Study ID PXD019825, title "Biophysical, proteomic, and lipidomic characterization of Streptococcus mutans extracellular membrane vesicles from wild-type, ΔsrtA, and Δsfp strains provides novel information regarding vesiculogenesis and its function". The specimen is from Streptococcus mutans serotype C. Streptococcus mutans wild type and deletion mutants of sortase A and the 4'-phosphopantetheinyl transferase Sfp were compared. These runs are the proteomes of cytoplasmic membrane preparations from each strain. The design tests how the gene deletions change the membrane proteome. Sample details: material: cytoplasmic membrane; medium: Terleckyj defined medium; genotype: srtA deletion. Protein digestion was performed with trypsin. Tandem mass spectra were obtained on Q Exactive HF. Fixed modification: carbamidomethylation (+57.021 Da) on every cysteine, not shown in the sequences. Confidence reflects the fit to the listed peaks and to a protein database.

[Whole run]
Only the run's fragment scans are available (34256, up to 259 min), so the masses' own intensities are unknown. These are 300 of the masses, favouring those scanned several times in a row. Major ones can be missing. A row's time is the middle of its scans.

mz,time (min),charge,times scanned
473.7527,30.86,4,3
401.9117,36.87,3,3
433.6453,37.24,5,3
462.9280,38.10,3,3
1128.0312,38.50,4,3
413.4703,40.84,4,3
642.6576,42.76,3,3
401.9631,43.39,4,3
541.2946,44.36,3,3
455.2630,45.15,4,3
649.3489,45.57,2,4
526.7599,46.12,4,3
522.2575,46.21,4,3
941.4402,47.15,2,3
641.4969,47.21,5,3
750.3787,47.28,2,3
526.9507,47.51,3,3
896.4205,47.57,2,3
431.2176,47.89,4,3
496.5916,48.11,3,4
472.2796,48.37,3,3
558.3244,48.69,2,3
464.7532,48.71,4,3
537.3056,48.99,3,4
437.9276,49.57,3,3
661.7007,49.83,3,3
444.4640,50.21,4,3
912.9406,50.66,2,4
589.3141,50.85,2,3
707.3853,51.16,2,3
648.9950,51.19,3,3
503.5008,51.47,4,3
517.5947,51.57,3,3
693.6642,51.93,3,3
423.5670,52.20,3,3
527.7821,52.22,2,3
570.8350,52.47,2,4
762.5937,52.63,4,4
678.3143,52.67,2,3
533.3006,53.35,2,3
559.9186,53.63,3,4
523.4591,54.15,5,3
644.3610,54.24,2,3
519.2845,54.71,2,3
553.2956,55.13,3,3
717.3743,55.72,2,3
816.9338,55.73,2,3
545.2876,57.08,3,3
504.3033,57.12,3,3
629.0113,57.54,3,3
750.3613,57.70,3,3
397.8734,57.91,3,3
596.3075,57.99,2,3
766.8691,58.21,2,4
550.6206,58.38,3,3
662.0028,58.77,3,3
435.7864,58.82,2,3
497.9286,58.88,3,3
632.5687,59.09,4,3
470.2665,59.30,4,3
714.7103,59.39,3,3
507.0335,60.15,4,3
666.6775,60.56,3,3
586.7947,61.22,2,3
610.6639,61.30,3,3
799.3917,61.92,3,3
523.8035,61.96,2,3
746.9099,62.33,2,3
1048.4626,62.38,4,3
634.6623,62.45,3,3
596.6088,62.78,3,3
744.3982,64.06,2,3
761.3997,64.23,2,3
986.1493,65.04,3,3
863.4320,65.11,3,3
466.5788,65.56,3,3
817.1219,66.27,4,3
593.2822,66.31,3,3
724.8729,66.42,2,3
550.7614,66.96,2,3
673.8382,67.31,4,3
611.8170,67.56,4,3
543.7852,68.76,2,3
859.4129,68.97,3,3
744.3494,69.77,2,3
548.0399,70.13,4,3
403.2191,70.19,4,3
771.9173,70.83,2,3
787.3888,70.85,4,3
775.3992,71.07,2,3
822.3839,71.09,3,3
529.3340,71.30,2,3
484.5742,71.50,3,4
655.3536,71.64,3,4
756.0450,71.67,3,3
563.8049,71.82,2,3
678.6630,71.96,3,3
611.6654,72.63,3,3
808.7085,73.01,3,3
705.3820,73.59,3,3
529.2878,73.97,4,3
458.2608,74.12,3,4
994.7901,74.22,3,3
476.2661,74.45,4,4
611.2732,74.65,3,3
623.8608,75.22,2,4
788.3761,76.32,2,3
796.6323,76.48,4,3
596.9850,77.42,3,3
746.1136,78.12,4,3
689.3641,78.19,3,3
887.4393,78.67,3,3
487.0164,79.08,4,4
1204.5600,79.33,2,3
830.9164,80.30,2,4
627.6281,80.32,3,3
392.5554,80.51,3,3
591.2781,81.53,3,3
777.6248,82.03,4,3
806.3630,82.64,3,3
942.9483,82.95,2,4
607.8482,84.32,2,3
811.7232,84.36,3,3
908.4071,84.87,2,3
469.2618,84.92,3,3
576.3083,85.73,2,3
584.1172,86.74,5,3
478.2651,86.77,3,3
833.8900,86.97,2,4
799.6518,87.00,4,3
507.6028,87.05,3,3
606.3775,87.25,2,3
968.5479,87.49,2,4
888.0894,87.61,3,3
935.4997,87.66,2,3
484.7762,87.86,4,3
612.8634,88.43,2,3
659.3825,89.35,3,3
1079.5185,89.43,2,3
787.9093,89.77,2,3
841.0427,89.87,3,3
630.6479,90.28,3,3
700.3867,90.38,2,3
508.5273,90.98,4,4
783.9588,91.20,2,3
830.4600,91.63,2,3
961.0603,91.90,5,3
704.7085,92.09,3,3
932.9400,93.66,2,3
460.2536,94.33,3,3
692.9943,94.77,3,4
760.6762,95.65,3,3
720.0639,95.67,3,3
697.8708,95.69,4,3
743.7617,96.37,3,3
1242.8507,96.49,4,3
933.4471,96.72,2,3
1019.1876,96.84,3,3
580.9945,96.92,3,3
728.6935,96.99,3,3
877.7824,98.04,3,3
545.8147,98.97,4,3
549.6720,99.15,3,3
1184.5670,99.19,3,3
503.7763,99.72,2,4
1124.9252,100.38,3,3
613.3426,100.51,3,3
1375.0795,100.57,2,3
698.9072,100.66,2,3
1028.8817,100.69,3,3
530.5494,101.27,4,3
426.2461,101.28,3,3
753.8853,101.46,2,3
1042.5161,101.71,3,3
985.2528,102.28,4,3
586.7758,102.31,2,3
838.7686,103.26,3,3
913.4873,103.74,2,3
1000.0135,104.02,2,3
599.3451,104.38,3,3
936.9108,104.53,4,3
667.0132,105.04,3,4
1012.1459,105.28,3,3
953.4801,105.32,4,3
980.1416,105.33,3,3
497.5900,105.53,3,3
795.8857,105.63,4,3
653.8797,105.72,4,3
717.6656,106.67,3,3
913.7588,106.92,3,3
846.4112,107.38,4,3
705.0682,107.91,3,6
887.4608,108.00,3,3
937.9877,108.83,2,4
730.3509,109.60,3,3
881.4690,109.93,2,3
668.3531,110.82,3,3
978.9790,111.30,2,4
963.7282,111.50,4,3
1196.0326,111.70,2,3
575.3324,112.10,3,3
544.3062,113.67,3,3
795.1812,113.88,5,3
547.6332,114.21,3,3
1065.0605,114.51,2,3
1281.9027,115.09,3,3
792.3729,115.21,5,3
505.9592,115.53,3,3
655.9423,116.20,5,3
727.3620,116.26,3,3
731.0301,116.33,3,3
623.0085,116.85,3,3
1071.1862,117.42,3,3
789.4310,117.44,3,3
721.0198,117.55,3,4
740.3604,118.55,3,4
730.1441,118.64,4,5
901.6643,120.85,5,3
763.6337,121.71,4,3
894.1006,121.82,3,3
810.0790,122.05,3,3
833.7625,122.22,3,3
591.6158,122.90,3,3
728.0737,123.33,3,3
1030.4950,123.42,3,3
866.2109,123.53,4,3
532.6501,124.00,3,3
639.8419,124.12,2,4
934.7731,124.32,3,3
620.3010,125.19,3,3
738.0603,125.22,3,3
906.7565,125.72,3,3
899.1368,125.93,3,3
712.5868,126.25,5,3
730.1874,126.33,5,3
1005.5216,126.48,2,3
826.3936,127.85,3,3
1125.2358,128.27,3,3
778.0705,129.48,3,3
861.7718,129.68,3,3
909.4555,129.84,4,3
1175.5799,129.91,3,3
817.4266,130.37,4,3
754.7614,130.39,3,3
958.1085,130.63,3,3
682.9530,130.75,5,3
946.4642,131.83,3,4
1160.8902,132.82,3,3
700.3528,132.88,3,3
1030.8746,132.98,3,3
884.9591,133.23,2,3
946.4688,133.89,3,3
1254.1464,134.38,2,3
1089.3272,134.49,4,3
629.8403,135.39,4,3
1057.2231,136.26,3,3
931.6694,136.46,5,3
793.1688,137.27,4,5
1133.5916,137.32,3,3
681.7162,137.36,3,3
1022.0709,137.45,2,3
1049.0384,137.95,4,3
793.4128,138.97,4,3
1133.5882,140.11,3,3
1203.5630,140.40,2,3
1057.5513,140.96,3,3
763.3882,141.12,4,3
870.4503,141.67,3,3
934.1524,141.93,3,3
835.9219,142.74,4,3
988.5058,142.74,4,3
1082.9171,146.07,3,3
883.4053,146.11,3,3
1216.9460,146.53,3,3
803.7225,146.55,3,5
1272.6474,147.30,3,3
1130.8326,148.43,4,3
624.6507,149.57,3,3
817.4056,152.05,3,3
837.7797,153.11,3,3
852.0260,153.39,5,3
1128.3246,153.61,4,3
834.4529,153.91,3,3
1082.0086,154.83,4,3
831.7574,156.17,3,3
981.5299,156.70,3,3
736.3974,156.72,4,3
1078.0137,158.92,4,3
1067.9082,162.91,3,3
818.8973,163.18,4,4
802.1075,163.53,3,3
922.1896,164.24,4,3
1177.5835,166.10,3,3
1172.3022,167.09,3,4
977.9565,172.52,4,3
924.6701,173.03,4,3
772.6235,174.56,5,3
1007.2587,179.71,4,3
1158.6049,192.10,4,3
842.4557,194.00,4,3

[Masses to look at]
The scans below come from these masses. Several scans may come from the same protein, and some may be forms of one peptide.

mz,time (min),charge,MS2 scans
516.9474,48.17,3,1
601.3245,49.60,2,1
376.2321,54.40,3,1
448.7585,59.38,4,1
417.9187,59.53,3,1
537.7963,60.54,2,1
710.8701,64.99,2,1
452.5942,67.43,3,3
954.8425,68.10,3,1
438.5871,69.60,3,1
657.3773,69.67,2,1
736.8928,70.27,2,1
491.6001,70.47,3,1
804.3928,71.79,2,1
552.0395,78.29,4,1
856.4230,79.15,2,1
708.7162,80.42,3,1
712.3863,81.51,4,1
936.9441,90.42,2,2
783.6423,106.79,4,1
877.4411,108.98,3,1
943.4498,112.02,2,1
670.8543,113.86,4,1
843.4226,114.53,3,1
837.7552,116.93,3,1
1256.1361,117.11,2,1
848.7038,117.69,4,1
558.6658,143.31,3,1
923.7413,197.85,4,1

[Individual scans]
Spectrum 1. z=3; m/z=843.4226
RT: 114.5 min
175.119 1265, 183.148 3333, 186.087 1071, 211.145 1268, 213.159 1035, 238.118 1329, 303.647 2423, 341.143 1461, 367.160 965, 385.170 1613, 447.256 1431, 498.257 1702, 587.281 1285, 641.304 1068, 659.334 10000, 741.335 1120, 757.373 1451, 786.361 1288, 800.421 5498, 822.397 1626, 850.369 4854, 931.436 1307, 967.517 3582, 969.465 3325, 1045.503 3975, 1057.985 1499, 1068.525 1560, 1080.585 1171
Assignment: AAM(+15.99)AGFADVPGTEIIVFYPN(+0.98)GGVSK (confidence 0.85)
Ion assignments: 659.334 is y7, 850.369 is b9, 969.465 is y9, 498.257 is internal PGTEI, 822.397 is y8, 385.170 is internal PGTE, 1068.525 is y10, 447.256 is y5

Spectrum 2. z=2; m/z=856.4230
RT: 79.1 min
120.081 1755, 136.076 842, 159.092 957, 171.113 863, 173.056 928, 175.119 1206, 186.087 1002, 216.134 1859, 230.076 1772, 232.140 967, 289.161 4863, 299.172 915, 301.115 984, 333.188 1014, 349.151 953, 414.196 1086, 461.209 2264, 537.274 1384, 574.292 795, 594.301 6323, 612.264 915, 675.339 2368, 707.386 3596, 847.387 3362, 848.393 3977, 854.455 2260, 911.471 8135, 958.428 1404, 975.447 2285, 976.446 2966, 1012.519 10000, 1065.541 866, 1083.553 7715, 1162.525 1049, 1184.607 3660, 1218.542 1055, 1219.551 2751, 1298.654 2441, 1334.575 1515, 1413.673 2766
Assignment: LGQDNTATGFIGGFTGR (confidence 0.99)
Ion assignments: 1012.519 is y10, 911.471 is y9, 1083.553 is y11, 594.301 is y6, 1184.607 is y12, 707.386 is y7, 1413.673 is y14, 1298.654 is y13, 854.455 is y8, 230.076 is internal DN, 120.081 is imm F, 537.274 is y5, 175.119 is y1, 414.196 is b4, 333.188 is y3, 186.087 is internal GQ, 301.115 is internal GQD, 232.140 is y2, 299.172 is b3, 612.264 is b6-NH3, 1065.541 is y11-H2O, 171.113 is b2

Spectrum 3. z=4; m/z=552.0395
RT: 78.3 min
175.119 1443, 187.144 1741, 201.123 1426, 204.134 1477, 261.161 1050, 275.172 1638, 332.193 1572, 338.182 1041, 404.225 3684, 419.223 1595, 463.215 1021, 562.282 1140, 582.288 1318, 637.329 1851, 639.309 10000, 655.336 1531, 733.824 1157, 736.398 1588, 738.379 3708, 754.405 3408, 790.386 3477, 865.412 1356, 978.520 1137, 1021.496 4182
Assignment: GVTVHINQGDIYGIVGYSGAGK (confidence 0.90)
Ion assignments: 639.309 is y7, 1021.496 is b10, 738.379 is y8, 275.172 is y3, 419.223 is y5, 332.193 is y4, 204.134 is y2, 201.123 is internal VT, 582.288 is y6, 338.182 is internal TVH

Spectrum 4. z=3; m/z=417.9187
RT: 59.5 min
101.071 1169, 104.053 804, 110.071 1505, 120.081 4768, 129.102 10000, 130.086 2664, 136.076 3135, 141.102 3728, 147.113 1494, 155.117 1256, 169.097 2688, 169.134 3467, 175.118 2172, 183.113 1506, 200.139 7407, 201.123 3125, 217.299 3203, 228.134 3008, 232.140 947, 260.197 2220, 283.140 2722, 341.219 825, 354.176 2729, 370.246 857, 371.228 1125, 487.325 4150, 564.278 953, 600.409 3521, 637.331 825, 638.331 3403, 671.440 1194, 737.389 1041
Assignment: NLPANAALVQLK (confidence 0.99)
Ion assignments: 129.102 is y1-H2O, 200.139 is a2, 487.325 is y4, 600.409 is y5, 228.134 is b2, 354.176 is internal PANA, 283.140 is internal PAN, 130.086 is y1-NH3, 260.197 is y2, 147.113 is y1, 671.440 is y6, 101.071 is imm Q, 371.228 is y3-NH3, 564.278 is b6-NH3, 370.246 is y3-H2O, 341.219 is internal LVQ

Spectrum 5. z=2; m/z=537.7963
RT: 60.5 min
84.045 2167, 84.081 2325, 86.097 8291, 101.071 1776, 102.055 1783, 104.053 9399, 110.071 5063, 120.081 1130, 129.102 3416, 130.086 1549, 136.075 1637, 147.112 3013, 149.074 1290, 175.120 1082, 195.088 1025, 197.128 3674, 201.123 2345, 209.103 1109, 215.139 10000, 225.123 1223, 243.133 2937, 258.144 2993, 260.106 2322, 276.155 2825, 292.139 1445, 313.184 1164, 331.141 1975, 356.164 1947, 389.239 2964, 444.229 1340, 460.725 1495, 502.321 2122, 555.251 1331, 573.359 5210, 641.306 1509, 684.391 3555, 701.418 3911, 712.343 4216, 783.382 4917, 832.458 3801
Assignment: ELMQALIEK (confidence 0.99)
Ion assignments: 215.139 is a2, 104.053 is imm M, 86.097 is imm L/I, 573.359 is y5, 701.418 is y6, 832.458 is y7, 684.391 is y6-NH3, 129.102 is y1-H2O, 147.112 is y1, 258.144 is y2-H2O, 389.239 is y3, 243.133 is b2, 276.155 is y2, 84.081 is imm K-NH3, 260.106 is internal MQ, 84.045 is imm E-H2O, 502.321 is y4, 331.141 is internal MQA, 356.164 is b3-H2O, 102.055 is a1, 101.071 is imm Q, 130.086 is y1-NH3, 444.229 is internal LMQA, 225.123 is b2-H2O, 313.184 is internal QAL

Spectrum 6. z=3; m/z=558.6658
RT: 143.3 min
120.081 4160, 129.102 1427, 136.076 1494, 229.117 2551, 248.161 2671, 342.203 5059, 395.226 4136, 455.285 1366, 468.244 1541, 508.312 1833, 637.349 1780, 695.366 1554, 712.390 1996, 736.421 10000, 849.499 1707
Assignment: QKDILNLIVELFTK (confidence 0.99)
Ion assignments: 736.421 is y6, 342.203 is internal DIL, 120.081 is b2-H2O^2, 395.226 is y3, 248.161 is y2, 229.117 is internal DI, 712.390 is b6, 508.312 is y4, 637.349 is y5, 849.499 is y7, 695.366 is b6-NH3, 468.244 is b4-NH3, 129.102 is y1-H2O, 455.285 is internal LIVE

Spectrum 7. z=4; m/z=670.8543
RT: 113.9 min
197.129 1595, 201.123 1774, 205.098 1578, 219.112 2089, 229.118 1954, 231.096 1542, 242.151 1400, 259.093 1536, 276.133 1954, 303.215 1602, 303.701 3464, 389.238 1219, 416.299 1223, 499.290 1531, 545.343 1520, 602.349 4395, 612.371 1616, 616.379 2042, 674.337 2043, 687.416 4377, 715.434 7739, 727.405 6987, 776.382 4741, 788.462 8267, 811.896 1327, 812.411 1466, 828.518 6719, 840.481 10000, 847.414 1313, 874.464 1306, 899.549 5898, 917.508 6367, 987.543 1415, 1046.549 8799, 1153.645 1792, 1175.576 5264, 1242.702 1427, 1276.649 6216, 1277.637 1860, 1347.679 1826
Assignment: ADKAILDLFAAGFATEEETAAEIKR (confidence 0.99)
Ion assignments: 840.481 is b8, 1046.549 is y9, 788.462 is y7, 727.405 is b7, 917.508 is y8, 1276.649 is y11, 1175.576 is y10, 776.382 is y14^2, 687.416 is y6, 219.112 is internal FA, 674.337 is y12^2, 616.379 is y5, 229.118 is internal LD, 276.133 is internal AGF, 1347.679 is y12, 201.123 is internal LD-CO, 612.371 is b6, 303.215 is y2, 205.098 is internal GF, 231.096 is internal TE, 259.093 is internal EE, 499.290 is b5, 545.343 is y4, 987.543 is b9, 811.896 is y15^2, 847.414 is y16^2, 416.299 is y3

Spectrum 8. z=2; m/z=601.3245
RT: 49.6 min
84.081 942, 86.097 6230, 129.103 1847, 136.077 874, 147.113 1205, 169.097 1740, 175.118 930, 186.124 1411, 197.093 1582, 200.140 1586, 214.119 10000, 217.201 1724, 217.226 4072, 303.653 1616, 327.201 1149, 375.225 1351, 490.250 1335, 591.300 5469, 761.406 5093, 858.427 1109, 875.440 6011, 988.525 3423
Assignment: VNLNGITDVEK (confidence 0.99)
Ion assignments: 214.119 is b2, 86.097 is imm L/I, 875.440 is y8, 591.300 is y5, 761.406 is y7, 988.525 is y9, 129.103 is y1-H2O, 197.093 is b2-NH3, 186.124 is a2, 375.225 is y3, 490.250 is y4, 147.113 is y1, 327.201 is b3, 858.427 is y8-NH3, 84.081 is imm K-NH3

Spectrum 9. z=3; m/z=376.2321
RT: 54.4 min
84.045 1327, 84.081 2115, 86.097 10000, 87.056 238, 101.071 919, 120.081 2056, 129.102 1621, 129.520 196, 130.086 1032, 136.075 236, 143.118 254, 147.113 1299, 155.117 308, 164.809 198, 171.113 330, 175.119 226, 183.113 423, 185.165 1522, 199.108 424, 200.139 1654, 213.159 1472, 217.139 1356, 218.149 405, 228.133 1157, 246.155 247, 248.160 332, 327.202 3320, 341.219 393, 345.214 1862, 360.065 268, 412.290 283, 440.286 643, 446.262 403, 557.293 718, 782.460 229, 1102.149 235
Assignment: VINLLQTPTK (confidence 0.99)
Ion assignments: 86.097 is imm L/I, 327.202 is b3, 84.081 is imm K-NH3, 345.214 is y3, 200.139 is internal IN-CO, 129.102 is y1-H2O, 185.165 is a2, 213.159 is b2, 84.045 is imm Q-NH3, 147.113 is y1, 228.133 is internal IN, 130.086 is y1-NH3, 101.071 is imm Q, 557.293 is y5-NH3, 440.286 is b4, 199.108 is internal TP, 446.262 is y4, 341.219 is internal INL, 248.160 is y2, 171.113 is internal TP-CO, 412.290 is a4, 87.056 is imm N

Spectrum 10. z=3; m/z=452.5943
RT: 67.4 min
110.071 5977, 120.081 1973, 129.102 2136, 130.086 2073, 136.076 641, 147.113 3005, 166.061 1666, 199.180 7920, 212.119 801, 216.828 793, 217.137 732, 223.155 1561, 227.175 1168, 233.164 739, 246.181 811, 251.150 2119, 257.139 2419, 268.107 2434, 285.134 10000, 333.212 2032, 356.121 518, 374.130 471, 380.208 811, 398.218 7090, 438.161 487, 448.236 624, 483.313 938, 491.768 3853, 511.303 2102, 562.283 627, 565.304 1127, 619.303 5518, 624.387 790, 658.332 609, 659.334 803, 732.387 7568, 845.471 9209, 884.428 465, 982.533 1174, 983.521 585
Assignment: LIFHLLGNDSVK (confidence 0.99)
Ion assignments: 285.134 is internal FH, 845.471 is y8, 199.180 is a2, 732.387 is y7, 398.218 is internal IFH, 110.071 is imm H, 619.303 is y6, 491.768 is y9^2, 147.113 is y1, 257.139 is internal FH-CO, 129.102 is y1-H2O, 251.150 is internal HL, 511.303 is b4, 130.086 is y1-NH3, 333.212 is y3, 120.081 is imm F, 223.155 is internal HL-CO, 982.533 is y9, 227.175 is b2, 565.304 is y10^2, 246.181 is y2, 624.387 is b5, 562.283 is y5, 448.236 is y4, 374.130 is internal GNDS

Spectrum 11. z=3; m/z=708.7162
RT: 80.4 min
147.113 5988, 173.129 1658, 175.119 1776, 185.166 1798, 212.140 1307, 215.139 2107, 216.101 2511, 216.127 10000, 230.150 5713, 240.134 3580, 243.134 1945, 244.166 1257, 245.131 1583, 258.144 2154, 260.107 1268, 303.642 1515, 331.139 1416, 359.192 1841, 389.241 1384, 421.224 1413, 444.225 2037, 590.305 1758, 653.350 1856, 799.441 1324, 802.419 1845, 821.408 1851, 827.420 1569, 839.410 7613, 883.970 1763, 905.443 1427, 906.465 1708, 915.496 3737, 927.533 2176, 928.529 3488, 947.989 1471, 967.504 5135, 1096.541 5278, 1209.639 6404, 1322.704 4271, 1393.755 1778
Assignment: TKELMQALIEKGEYTLEK (confidence 0.99)
Ion assignments: 839.410 is y7, 1209.639 is y10, 147.113 is y1, 230.150 is b2, 1096.541 is y9, 967.504 is y8, 1322.704 is y11, 915.496 is b8, 258.144 is y2-H2O, 215.139 is internal TL, 444.225 is internal LMQA, 243.134 is internal EL, 653.350 is y5, 821.408 is y7-H2O, 802.419 is b7, 359.192 is b3, 1393.755 is y12, 245.131 is internal LM, 947.989 is y16^2, 389.241 is y3, 212.140 is b2-H2O, 260.107 is internal MQ

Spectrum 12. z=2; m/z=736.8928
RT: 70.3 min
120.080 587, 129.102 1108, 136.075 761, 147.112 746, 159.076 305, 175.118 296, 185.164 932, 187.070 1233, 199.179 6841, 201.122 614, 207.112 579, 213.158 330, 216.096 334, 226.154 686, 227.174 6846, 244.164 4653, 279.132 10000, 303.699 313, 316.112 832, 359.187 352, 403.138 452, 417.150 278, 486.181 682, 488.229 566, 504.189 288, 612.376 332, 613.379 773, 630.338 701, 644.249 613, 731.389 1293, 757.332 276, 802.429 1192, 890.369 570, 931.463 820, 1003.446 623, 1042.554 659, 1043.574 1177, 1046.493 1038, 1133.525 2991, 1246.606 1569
Assignment: ILISDEATSALDPK (confidence 0.99)
Ion assignments: 227.174 is b2, 199.179 is a2, 244.164 is y2, 1133.525 is y11, 1246.606 is y12, 731.389 is y7, 802.429 is y8, 129.102 is y1-H2O, 1046.493 is y10, 316.112 is internal DEA, 931.463 is y9, 147.112 is y1, 630.338 is y6, 226.154 is y2-H2O, 201.122 is internal IS, 359.187 is y3, 159.076 is internal SA

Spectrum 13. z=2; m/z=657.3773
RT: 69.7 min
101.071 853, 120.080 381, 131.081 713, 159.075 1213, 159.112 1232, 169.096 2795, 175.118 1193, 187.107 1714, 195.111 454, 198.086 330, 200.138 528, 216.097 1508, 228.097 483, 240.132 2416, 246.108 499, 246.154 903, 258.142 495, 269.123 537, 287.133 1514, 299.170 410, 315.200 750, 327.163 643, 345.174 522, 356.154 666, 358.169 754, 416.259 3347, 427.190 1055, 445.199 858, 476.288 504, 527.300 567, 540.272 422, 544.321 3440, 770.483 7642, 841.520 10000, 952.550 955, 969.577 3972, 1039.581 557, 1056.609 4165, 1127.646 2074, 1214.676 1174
Assignment: VSASQAILQGLAR (confidence 0.99)
Ion assignments: 841.520 is y8, 770.483 is y7, 1056.609 is y10, 969.577 is y9, 544.321 is y5, 416.259 is y4, 169.096 is b2-H2O, 240.132 is b3-H2O, 1127.646 is y11, 187.107 is b2, 287.133 is internal ASQ, 216.097 is internal SQ, 159.112 is a2, 159.075 is internal SA, 175.118 is y1, 1214.676 is y12, 952.550 is y9-NH3, 246.154 is y2, 101.071 is imm Q, 358.169 is internal ASQA, 131.081 is internal SA-CO, 327.163 is b4-H2O, 1039.581 is y10-NH3, 269.123 is internal ASQ-H2O, 345.174 is b4, 246.108 is internal SAS, 258.142 is b3, 228.097 is internal SAS-H2O, 299.170 is internal LQG, 198.086 is internal SQ-H2O

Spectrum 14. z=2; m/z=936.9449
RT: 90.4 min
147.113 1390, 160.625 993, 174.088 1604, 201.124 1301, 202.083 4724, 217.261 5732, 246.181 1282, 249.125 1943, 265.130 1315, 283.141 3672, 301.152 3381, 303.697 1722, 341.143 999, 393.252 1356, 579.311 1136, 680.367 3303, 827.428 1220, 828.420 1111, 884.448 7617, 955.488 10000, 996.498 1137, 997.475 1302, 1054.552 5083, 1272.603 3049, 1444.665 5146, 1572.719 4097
Assignment: NSVGAGDSMVAGFTGEFVK (confidence 0.99)
Ion assignments: 955.488 is y9, 884.448 is y8, 1444.665 is y14, 1054.552 is y10, 202.083 is b2, 1572.719 is y16, 283.141 is b3-H2O, 301.152 is b3, 680.367 is y6, 249.125 is internal FT, 174.088 is a2, 147.113 is y1, 393.252 is y3, 246.181 is y2, 827.428 is y7, 579.311 is y5, 341.143 is b4-NH3

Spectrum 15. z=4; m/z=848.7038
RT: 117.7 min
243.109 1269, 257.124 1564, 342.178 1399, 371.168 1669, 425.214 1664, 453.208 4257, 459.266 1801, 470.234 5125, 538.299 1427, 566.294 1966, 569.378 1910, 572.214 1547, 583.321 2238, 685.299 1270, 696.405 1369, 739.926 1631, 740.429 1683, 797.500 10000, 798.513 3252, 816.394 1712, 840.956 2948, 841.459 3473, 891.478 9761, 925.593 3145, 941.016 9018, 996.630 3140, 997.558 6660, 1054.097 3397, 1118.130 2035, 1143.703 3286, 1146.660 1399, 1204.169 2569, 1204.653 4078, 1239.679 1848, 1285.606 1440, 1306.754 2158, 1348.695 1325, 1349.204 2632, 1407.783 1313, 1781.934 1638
Assignment: GAQNVIISMAGDGALLVTSDATYFAKPIKGQVR (confidence 0.99)
Ion assignments: 797.500 is y7, 891.478 is y16^2, 941.016 is y17^2, 997.558 is y18^2, 470.234 is b5, 453.208 is b5-NH3, 841.459 is y15^2 13C, 1054.097 is y19^2, 1143.703 is y10, 925.593 is y8, 996.630 is y9, 840.956 is y15^2, 1349.204 is y26^2 13C, 1204.169 is y23^2, 583.321 is b6, 1306.754 is y11, 1118.130 is y21^2, 566.294 is b6-NH3, 1239.679 is y24^2, 459.266 is y4, 740.429 is y13^2 13C, 371.168 is b4, 1781.934 is y16, 739.926 is y13^2, 257.124 is b3, 1285.606 is b14, 342.178 is internal QNV, 696.405 is b7, 1348.695 is y26^2, 243.109 is internal QN

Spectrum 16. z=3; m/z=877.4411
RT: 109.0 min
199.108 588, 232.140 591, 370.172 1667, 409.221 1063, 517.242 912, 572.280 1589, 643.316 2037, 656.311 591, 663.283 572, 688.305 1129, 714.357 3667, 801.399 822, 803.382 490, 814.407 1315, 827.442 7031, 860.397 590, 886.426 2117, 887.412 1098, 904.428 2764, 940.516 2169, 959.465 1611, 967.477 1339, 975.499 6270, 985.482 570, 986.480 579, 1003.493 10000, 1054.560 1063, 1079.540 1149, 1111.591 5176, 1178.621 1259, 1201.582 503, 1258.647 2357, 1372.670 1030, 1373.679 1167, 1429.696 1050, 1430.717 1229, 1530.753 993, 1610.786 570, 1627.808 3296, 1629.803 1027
Assignment: NGDRVNFTVPTGNFGNILAAYYAR (confidence 0.99)
Ion assignments: 1003.493 is b9, 827.442 is y7, 975.499 is a9, 1111.591 is y10, 714.357 is y6, 1627.808 is y15, 904.428 is b8, 1258.647 is y11, 940.516 is y8, 886.426 is b8-H2O, 643.316 is y5, 370.172 is internal PTGN, 572.280 is y4, 814.407 is y15^2, 1373.679 is b13 13C, 887.412 is b8-NH3, 409.221 is y3, 1054.560 is y9, 1429.696 is y13, 1372.670 is b13, 1530.753 is y14, 517.242 is internal PTGNF, 656.311 is b6, 199.108 is internal PT, 986.480 is b9-NH3, 985.482 is b9-H2O, 1610.786 is y15-NH3, 1201.582 is b11, 803.382 is b7

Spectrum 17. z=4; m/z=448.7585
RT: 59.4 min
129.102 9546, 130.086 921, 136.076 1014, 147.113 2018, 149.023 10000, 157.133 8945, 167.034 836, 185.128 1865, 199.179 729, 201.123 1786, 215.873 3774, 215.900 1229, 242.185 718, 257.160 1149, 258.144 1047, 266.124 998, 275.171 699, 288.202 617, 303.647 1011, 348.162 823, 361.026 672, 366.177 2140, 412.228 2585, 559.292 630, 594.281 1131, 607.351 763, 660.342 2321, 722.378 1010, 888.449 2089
Assignment: AIIKLDHIDITFHQK (confidence 0.99)
Ion assignments: 129.102 is y1-H2O, 157.133 is a2, 412.228 is y3, 660.342 is y5, 366.177 is internal LDH, 888.449 is y7, 147.113 is y1, 185.128 is b2, 257.160 is y2-H2O, 258.144 is y2-NH3, 130.086 is y1-NH3, 275.171 is y2, 559.292 is y4

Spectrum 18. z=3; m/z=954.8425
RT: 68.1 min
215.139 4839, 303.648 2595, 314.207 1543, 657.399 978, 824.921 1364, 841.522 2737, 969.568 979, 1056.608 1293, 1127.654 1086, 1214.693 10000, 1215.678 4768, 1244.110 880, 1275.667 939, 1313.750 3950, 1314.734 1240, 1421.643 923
Compared with scan 13, this peptide measures about 1548.77 Da heavier. The peaks in common include that scan's y8, y9, y10, y11 and y12.
Assignment: TLVYQSTRDENNKVSASQAILQGLAR (confidence 0.90)
Ion assignments: 1214.693 is y12, 215.139 is b2, 1313.750 is y13, 841.522 is y8, 314.207 is b3, 824.921 is b14^2, 1056.608 is y10, 1127.654 is y11, 969.568 is y9, 657.399 is y6, 1421.643 is b12, 1244.110 is b23-NH3^2

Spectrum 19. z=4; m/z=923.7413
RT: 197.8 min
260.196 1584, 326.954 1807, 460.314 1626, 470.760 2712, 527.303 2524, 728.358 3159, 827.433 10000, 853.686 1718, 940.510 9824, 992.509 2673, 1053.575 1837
Assignment: TPVGEMIVILEGAATNIDQALNDLTHSDLTVTVLK (confidence 0.60)
Ion assignments: 827.433 is b8, 940.510 is b9, 728.358 is b7, 460.314 is y4, 260.196 is y2

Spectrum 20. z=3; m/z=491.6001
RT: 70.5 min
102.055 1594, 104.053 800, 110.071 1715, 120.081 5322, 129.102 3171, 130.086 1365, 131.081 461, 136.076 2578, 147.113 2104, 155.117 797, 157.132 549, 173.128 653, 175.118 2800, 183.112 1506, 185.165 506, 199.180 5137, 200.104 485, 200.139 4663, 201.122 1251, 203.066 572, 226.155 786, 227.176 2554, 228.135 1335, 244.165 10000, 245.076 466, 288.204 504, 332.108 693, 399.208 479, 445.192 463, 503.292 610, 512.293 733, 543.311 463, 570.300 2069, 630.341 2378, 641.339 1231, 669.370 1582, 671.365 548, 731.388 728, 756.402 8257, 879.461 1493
Same neutral mass as scan 12, at another charge and at about the same time. Recurring here: that scan's b2, y1, y2, y6 and y7.
Assignment: ILISDEATSALDPK (confidence 0.99)
Ion assignments: 244.165 is y2, 199.180 is a2, 129.102 is y1-H2O, 227.176 is b2, 630.341 is y6, 147.113 is y1, 102.055 is imm E, 130.086 is y1-NH3, 226.155 is y2-H2O, 731.388 is y7, 332.108 is internal SDE, 671.365 is b6, 445.192 is internal ISDE, 543.311 is y5

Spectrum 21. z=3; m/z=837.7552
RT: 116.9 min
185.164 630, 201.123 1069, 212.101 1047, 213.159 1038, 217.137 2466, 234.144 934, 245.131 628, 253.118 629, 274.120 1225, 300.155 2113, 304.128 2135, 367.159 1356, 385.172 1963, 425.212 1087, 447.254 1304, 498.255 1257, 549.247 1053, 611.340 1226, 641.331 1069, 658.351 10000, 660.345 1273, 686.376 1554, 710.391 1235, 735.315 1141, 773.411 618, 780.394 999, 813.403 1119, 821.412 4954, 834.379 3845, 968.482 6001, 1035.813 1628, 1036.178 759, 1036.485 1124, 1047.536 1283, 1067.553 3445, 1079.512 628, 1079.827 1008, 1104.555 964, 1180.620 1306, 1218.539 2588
Assignment: AAMAGFADVPGTEIIVFYPNGGVSK (confidence 0.99)
Ion assignments: 658.351 is y7, 968.482 is y9, 821.412 is y8, 834.379 is b9, 1067.553 is y10, 1218.539 is b13, 385.172 is internal PGTE, 1180.620 is y11, 447.254 is y5, 498.255 is internal PGTEI, 611.340 is internal PGTEII, 274.120 is b3, 735.315 is b8, 425.212 is internal PNGGV, 641.331 is y7-NH3, 549.247 is b6, 212.101 is internal PN, 213.159 is internal IV, 234.144 is y2, 185.164 is internal IV-CO

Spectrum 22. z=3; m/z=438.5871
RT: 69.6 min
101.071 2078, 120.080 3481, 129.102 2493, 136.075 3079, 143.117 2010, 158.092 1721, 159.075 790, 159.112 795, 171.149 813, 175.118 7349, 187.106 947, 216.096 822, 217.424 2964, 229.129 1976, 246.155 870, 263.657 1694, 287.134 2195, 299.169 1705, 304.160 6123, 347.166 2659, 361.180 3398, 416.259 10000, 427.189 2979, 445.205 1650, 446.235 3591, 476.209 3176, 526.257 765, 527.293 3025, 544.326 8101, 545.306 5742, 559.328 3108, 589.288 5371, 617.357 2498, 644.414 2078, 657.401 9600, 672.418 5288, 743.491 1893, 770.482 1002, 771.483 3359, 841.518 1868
The same neutral mass as scan 13, in a different charge state and at about the same time. The peaks in common include scan 13's b2, y1, y2, y4, y7 and y8.
Assignment: VSASQAILQGLAR (confidence 0.90)
Ion assignments: 416.259 is y4, 657.401 is y6, 175.118 is y1, 527.293 is y5-NH3, 287.134 is internal ASQ, 101.071 is imm Q, 229.129 is y2-NH3, 841.518 is y8, 158.092 is y1-NH3, 299.169 is internal LQG, 770.482 is y7, 187.106 is b2, 246.155 is y2, 159.112 is a2, 526.257 is b6-H2O
Probable second peptide in the scan: LRFAALVVVGDR (3+, m/z 439.27): 347.166 is y3, 446.235 is y4, 545.306 is y5, 559.328 is b5, 672.418 is b6, 771.483 is b7

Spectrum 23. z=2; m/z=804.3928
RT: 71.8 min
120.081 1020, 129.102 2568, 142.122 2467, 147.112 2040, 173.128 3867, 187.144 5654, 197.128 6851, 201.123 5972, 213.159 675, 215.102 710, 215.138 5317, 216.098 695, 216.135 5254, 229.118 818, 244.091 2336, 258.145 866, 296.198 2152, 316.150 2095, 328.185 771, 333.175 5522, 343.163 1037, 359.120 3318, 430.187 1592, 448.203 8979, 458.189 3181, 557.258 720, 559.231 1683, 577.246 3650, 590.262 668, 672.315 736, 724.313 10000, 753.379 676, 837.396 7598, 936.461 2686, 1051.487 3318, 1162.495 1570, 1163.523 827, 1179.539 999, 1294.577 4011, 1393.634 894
Assignment: ITVDQDVIFEN(+0.98)GEK (confidence 0.99)
Ion assignments: 724.313 is y6, 448.203 is y4, 837.396 is y7, 197.128 is b2-H2O, 201.123 is internal TV, 187.144 is a2, 333.175 is y3, 215.138 is b2, 1294.577 is y11, 173.128 is internal TV-CO, 577.246 is y5, 359.120 is internal DQD, 1051.487 is y9, 458.189 is internal VDQD, 936.461 is y8, 129.102 is y1-H2O, 244.091 is internal DQ, 296.198 is b3-H2O, 316.150 is y3-NH3, 147.112 is y1, 559.231 is y5-H2O, 430.187 is y4-H2O, 120.081 is imm F, 1179.539 is y10, 1393.634 is y12, 258.145 is y2-H2O, 328.185 is internal DVI, 672.315 is b6, 215.102 is internal VD, 216.098 is internal DQ-CO, 753.379 is b7-H2O, 213.159 is internal VI

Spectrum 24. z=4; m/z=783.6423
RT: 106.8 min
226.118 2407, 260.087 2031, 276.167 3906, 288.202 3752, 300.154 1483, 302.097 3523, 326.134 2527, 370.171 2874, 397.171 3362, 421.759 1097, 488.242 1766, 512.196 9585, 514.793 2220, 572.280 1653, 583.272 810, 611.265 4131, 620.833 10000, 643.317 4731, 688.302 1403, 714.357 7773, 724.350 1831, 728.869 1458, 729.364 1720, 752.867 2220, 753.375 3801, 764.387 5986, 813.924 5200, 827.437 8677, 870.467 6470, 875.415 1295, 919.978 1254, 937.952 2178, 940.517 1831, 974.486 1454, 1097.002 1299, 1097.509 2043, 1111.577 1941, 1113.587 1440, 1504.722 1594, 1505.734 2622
Relative to scan 16, the neutral mass is about 501.24 Da heavier. Shared peaks include scan 16's y4, y5, y6, y7, y8 and y10. Shifted by that mass: that scan's b9 to 1504.722 (b14 here).
Assignment: SGDIKN(+0.98)GDRVNFTVPTGNFGNILAAYYAR (confidence 0.60); or SGDIKNGDRVN(+0.98)FTVPTGNFGNILAAYYAR (confidence 0.15)
Ion assignments (best match): 827.437 is y7, 714.357 is y6, 643.317 is y5, 753.375 is b14^2 13C, 370.171 is internal PTGN, 1505.734 is b14 13C, 752.867 is b14^2, 260.087 is b3, 1111.577 is y10, 940.517 is y8, 572.280 is y4, 1504.722 is b14

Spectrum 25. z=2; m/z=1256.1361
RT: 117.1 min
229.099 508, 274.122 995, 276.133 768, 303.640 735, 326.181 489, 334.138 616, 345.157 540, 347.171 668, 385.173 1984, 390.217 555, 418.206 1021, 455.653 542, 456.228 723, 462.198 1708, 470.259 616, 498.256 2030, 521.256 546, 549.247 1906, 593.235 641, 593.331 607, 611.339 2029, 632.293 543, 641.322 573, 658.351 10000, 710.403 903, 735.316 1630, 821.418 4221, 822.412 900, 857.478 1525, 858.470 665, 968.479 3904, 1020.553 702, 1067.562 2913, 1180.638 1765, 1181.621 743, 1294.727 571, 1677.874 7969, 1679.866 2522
Same neutral mass as scan 21, at another charge and at about the same time. Shared peaks include that scan's b3, b6, b8, y7, y8, y9, y10 and y11.
Assignment: AAMAGFADVPGTEIIVFYPNGGVSK (confidence 0.90)
Ion assignments: 658.351 is y7, 1677.874 is y16, 821.418 is y8, 968.479 is y9, 1067.562 is y10, 498.256 is internal PGTEI, 611.339 is internal PGTEII, 385.173 is internal PGTE, 549.247 is b6, 1180.638 is y11, 735.316 is b8, 274.122 is b3, 276.133 is internal AGF, 347.171 is internal AGFA, 334.138 is internal FAD, 641.322 is y7-NH3, 521.256 is a6, 345.157 is b4

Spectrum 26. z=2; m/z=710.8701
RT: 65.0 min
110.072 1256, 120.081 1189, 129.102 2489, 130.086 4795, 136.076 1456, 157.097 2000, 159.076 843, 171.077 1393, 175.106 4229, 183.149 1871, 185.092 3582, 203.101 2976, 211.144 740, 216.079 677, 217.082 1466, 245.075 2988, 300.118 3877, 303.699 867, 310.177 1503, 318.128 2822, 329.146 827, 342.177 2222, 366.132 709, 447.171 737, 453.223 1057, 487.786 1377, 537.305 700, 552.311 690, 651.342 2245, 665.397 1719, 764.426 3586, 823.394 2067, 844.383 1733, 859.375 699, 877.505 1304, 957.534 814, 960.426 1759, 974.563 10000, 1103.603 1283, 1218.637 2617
Assignment: TTDEPILNNLYK (confidence 0.99)
Ion assignments: 974.563 is y8, 130.086 is y1-NH3, 175.106 is a2, 300.118 is b3-H2O, 764.426 is y6, 185.092 is b2-H2O, 245.075 is internal DE, 203.101 is b2, 318.128 is b3, 1218.637 is y10, 129.102 is y1-H2O, 651.342 is y5, 342.177 is internal LNN, 183.149 is internal PI-CO, 665.397 is internal PILNNL, 310.177 is y2, 217.082 is internal TD, 136.076 is imm Y, 487.786 is y8^2, 877.505 is y7, 1103.603 is y9, 957.534 is y8-NH3, 211.144 is internal PI, 447.171 is b4, 537.305 is y4, 552.311 is y9^2

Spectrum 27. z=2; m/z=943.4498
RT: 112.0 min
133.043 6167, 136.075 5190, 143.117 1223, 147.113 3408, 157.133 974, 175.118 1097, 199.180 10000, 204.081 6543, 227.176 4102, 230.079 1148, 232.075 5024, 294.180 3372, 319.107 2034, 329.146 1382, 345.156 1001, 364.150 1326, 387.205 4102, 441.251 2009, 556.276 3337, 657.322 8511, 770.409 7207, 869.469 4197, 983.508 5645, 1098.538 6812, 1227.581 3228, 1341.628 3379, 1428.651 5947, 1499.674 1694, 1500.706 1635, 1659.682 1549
Assignment: LICASNEN(+0.98)NVLTDFFK (confidence 0.70); or LICASNENN(+0.98)VLTDFFK (confidence 0.25)
Ion assignments (best match): 199.180 is a2, 657.322 is y5, 770.409 is y6, 1098.538 is y9, 204.081 is internal CA-CO, 133.043 is imm C(cam), 1428.651 is y12, 983.508 is y8, 232.075 is internal CA, 869.469 is y7, 227.176 is b2, 387.205 is b3, 147.113 is y1, 1341.628 is y11, 294.180 is y2, 556.276 is y4, 1227.581 is y10, 319.107 is internal CAS, 441.251 is y3, 1499.674 is y13, 329.146 is internal N(+0.98)NV, 364.150 is internal TDF, 345.156 is internal ICA

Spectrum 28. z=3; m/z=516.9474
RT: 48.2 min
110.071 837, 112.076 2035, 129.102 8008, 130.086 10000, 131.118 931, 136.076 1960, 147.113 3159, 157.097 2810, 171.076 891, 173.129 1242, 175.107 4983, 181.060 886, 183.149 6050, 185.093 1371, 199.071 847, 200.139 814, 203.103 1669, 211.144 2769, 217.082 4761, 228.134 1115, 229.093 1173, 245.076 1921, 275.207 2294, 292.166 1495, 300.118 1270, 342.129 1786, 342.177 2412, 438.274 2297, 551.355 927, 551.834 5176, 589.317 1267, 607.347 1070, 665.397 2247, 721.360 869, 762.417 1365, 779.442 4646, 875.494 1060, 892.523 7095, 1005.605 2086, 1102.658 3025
Against scan 26, this peptide measures about 128.09 Da heavier. Recurring here: that scan's b2. Shifted by that mass: that scan's y2 to 438.274 (y3 here), y4 to 665.397 (y5 here), y5 to 779.442 (y6 here), y6 to 892.523 (y7 here), y7 to 1005.605 (y8 here).
Assignment: TTDEPILNNLYKK (confidence 0.99)
Ion assignments: 130.086 is y1-NH3, 129.102 is y1-H2O, 892.523 is y7, 183.149 is internal PI-CO, 551.834 is y9^2, 175.107 is a2, 217.082 is internal TD, 779.442 is y6, 147.113 is y1, 1102.658 is y9, 211.144 is internal PI, 342.177 is internal LNN, 438.274 is y3, 275.207 is y2, 665.397 is y5, 1005.605 is y8, 136.076 is imm Y, 245.076 is internal DE, 342.129 is internal DEP, 203.103 is b2, 292.166 is internal YK, 185.093 is b2-H2O, 762.417 is y6-NH3, 300.118 is b3-H2O, 229.093 is internal NN, 228.134 is internal LN, 607.347 is y10-H2O^2, 875.494 is y7-NH3, 551.355 is y4, 199.071 is internal TD-H2O, 200.139 is internal LN-CO

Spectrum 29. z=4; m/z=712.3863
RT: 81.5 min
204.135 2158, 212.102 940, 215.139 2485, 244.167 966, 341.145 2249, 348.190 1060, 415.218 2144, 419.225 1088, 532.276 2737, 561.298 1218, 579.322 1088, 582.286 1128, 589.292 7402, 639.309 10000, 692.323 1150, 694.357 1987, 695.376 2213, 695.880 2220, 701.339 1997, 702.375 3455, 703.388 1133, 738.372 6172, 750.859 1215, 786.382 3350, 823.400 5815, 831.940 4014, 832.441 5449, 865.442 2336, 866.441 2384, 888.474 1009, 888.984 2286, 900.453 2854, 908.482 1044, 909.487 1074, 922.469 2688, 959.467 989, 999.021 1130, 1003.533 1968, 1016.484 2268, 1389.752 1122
Against scan 3, this peptide measures about 641.39 Da heavier. Recurring here: scan 3's y2, y5, y6, y7 and y8.
Assignment: TIEAVKGVTVHINQGDIYGIVGYSGAGK (confidence 0.90)
Ion assignments: 639.309 is y7, 738.372 is y8, 832.441 is b16^2 13C, 831.940 is b16^2, 215.139 is b2, 204.135 is y2, 415.218 is b4, 582.286 is y6, 419.225 is y5, 909.487 is y10 13C, 908.482 is y10, 888.474 is b17^2

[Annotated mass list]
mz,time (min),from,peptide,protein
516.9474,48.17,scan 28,TTDEPILNNLYKK,metN
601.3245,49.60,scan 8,VNLNGITDVEK,fxpB
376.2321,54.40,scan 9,VINLLQTPTK,metN
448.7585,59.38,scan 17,AIIKLDHIDITFHQK,metN
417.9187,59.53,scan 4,NLPANAALVQLK,metN
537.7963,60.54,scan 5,ELMQALIEK,thrC
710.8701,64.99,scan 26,TTDEPILNNLYK,metN
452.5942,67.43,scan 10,LIFHLLGNDSVK,thrC
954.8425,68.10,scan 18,TLVYQSTRDENNKVSASQAILQGLAR,a variant or close relative of thrC
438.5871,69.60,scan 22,VSASQAILQGLAR,a variant or close relative of thrC
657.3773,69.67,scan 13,VSASQAILQGLAR,a variant or close relative of thrC
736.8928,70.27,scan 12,ILISDEATSALDPK,metN
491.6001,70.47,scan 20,ILISDEATSALDPK,metN
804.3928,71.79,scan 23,ITVDQDVIFEN(+0.98)GEK,metN
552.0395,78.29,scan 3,GVTVHINQGDIYGIVGYSGAGK,metN
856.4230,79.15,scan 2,LGQDNTATGFIGGFTGR,fxpB
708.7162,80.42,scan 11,TKELMQALIEKGEYTLEK,thrC
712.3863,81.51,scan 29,TIEAVKGVTVHINQGDIYGIVGYSGAGK,metN
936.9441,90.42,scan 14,NSVGAGDSMVAGFTGEFVK,fxpB
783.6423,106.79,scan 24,SGDIKN(+0.98)GDRVNFTVPTGNFGNILAAYYAR (uncertain),"thrC, if the peptide is right"
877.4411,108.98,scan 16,NGDRVNFTVPTGNFGNILAAYYAR,thrC
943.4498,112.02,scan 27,LICASNEN(+0.98)NVLTDFFK (site uncertain),thrC
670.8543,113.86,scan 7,ADKAILDLFAAGFATEEETAAEIKR,thrC
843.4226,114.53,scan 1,AAM(+15.99)AGFADVPGTEIIVFYPN(+0.98)GGVSK,thrC
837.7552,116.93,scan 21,AAMAGFADVPGTEIIVFYPNGGVSK,thrC
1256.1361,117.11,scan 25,AAMAGFADVPGTEIIVFYPNGGVSK,thrC
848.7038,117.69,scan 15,GAQNVIISMAGDGALLVTSDATYFAKPIKGQVR,fxpB
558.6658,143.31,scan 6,QKDILNLIVELFTK,hrcA
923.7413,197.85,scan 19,TPVGEMIVILEGAATNIDQALNDLTHSDLTVTVLK (uncertain),"metN, if the peptide is right"

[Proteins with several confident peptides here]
- Scans 1, 5, 7, 10, 11, 13, 16, 18, 21, 22, 25 and 27: 9 peptides of Threonine synthase (thrC, Q8DWH9) or of its close relatives. Scan 24 may belong here too.
- Scans 2, 8, 14 and 15: 4 peptides of Tagatose-6-phosphate kinase (fxpB, Q8KWU0). These scans cover residues 49-65, 191-201 and 210-261 of its 303 residues.
- Scans 3, 4, 9, 12, 17, 20, 23, 26, 28 and 29: 9 peptides of Methionine import ATP-binding protein MetN (metN, Q93DA2). These scans cover residues 4-18, 21-48, 54-63, 66-79, 170-183, 271-282 and 287-299 of its 354 residues. Scan 19 may belong here too.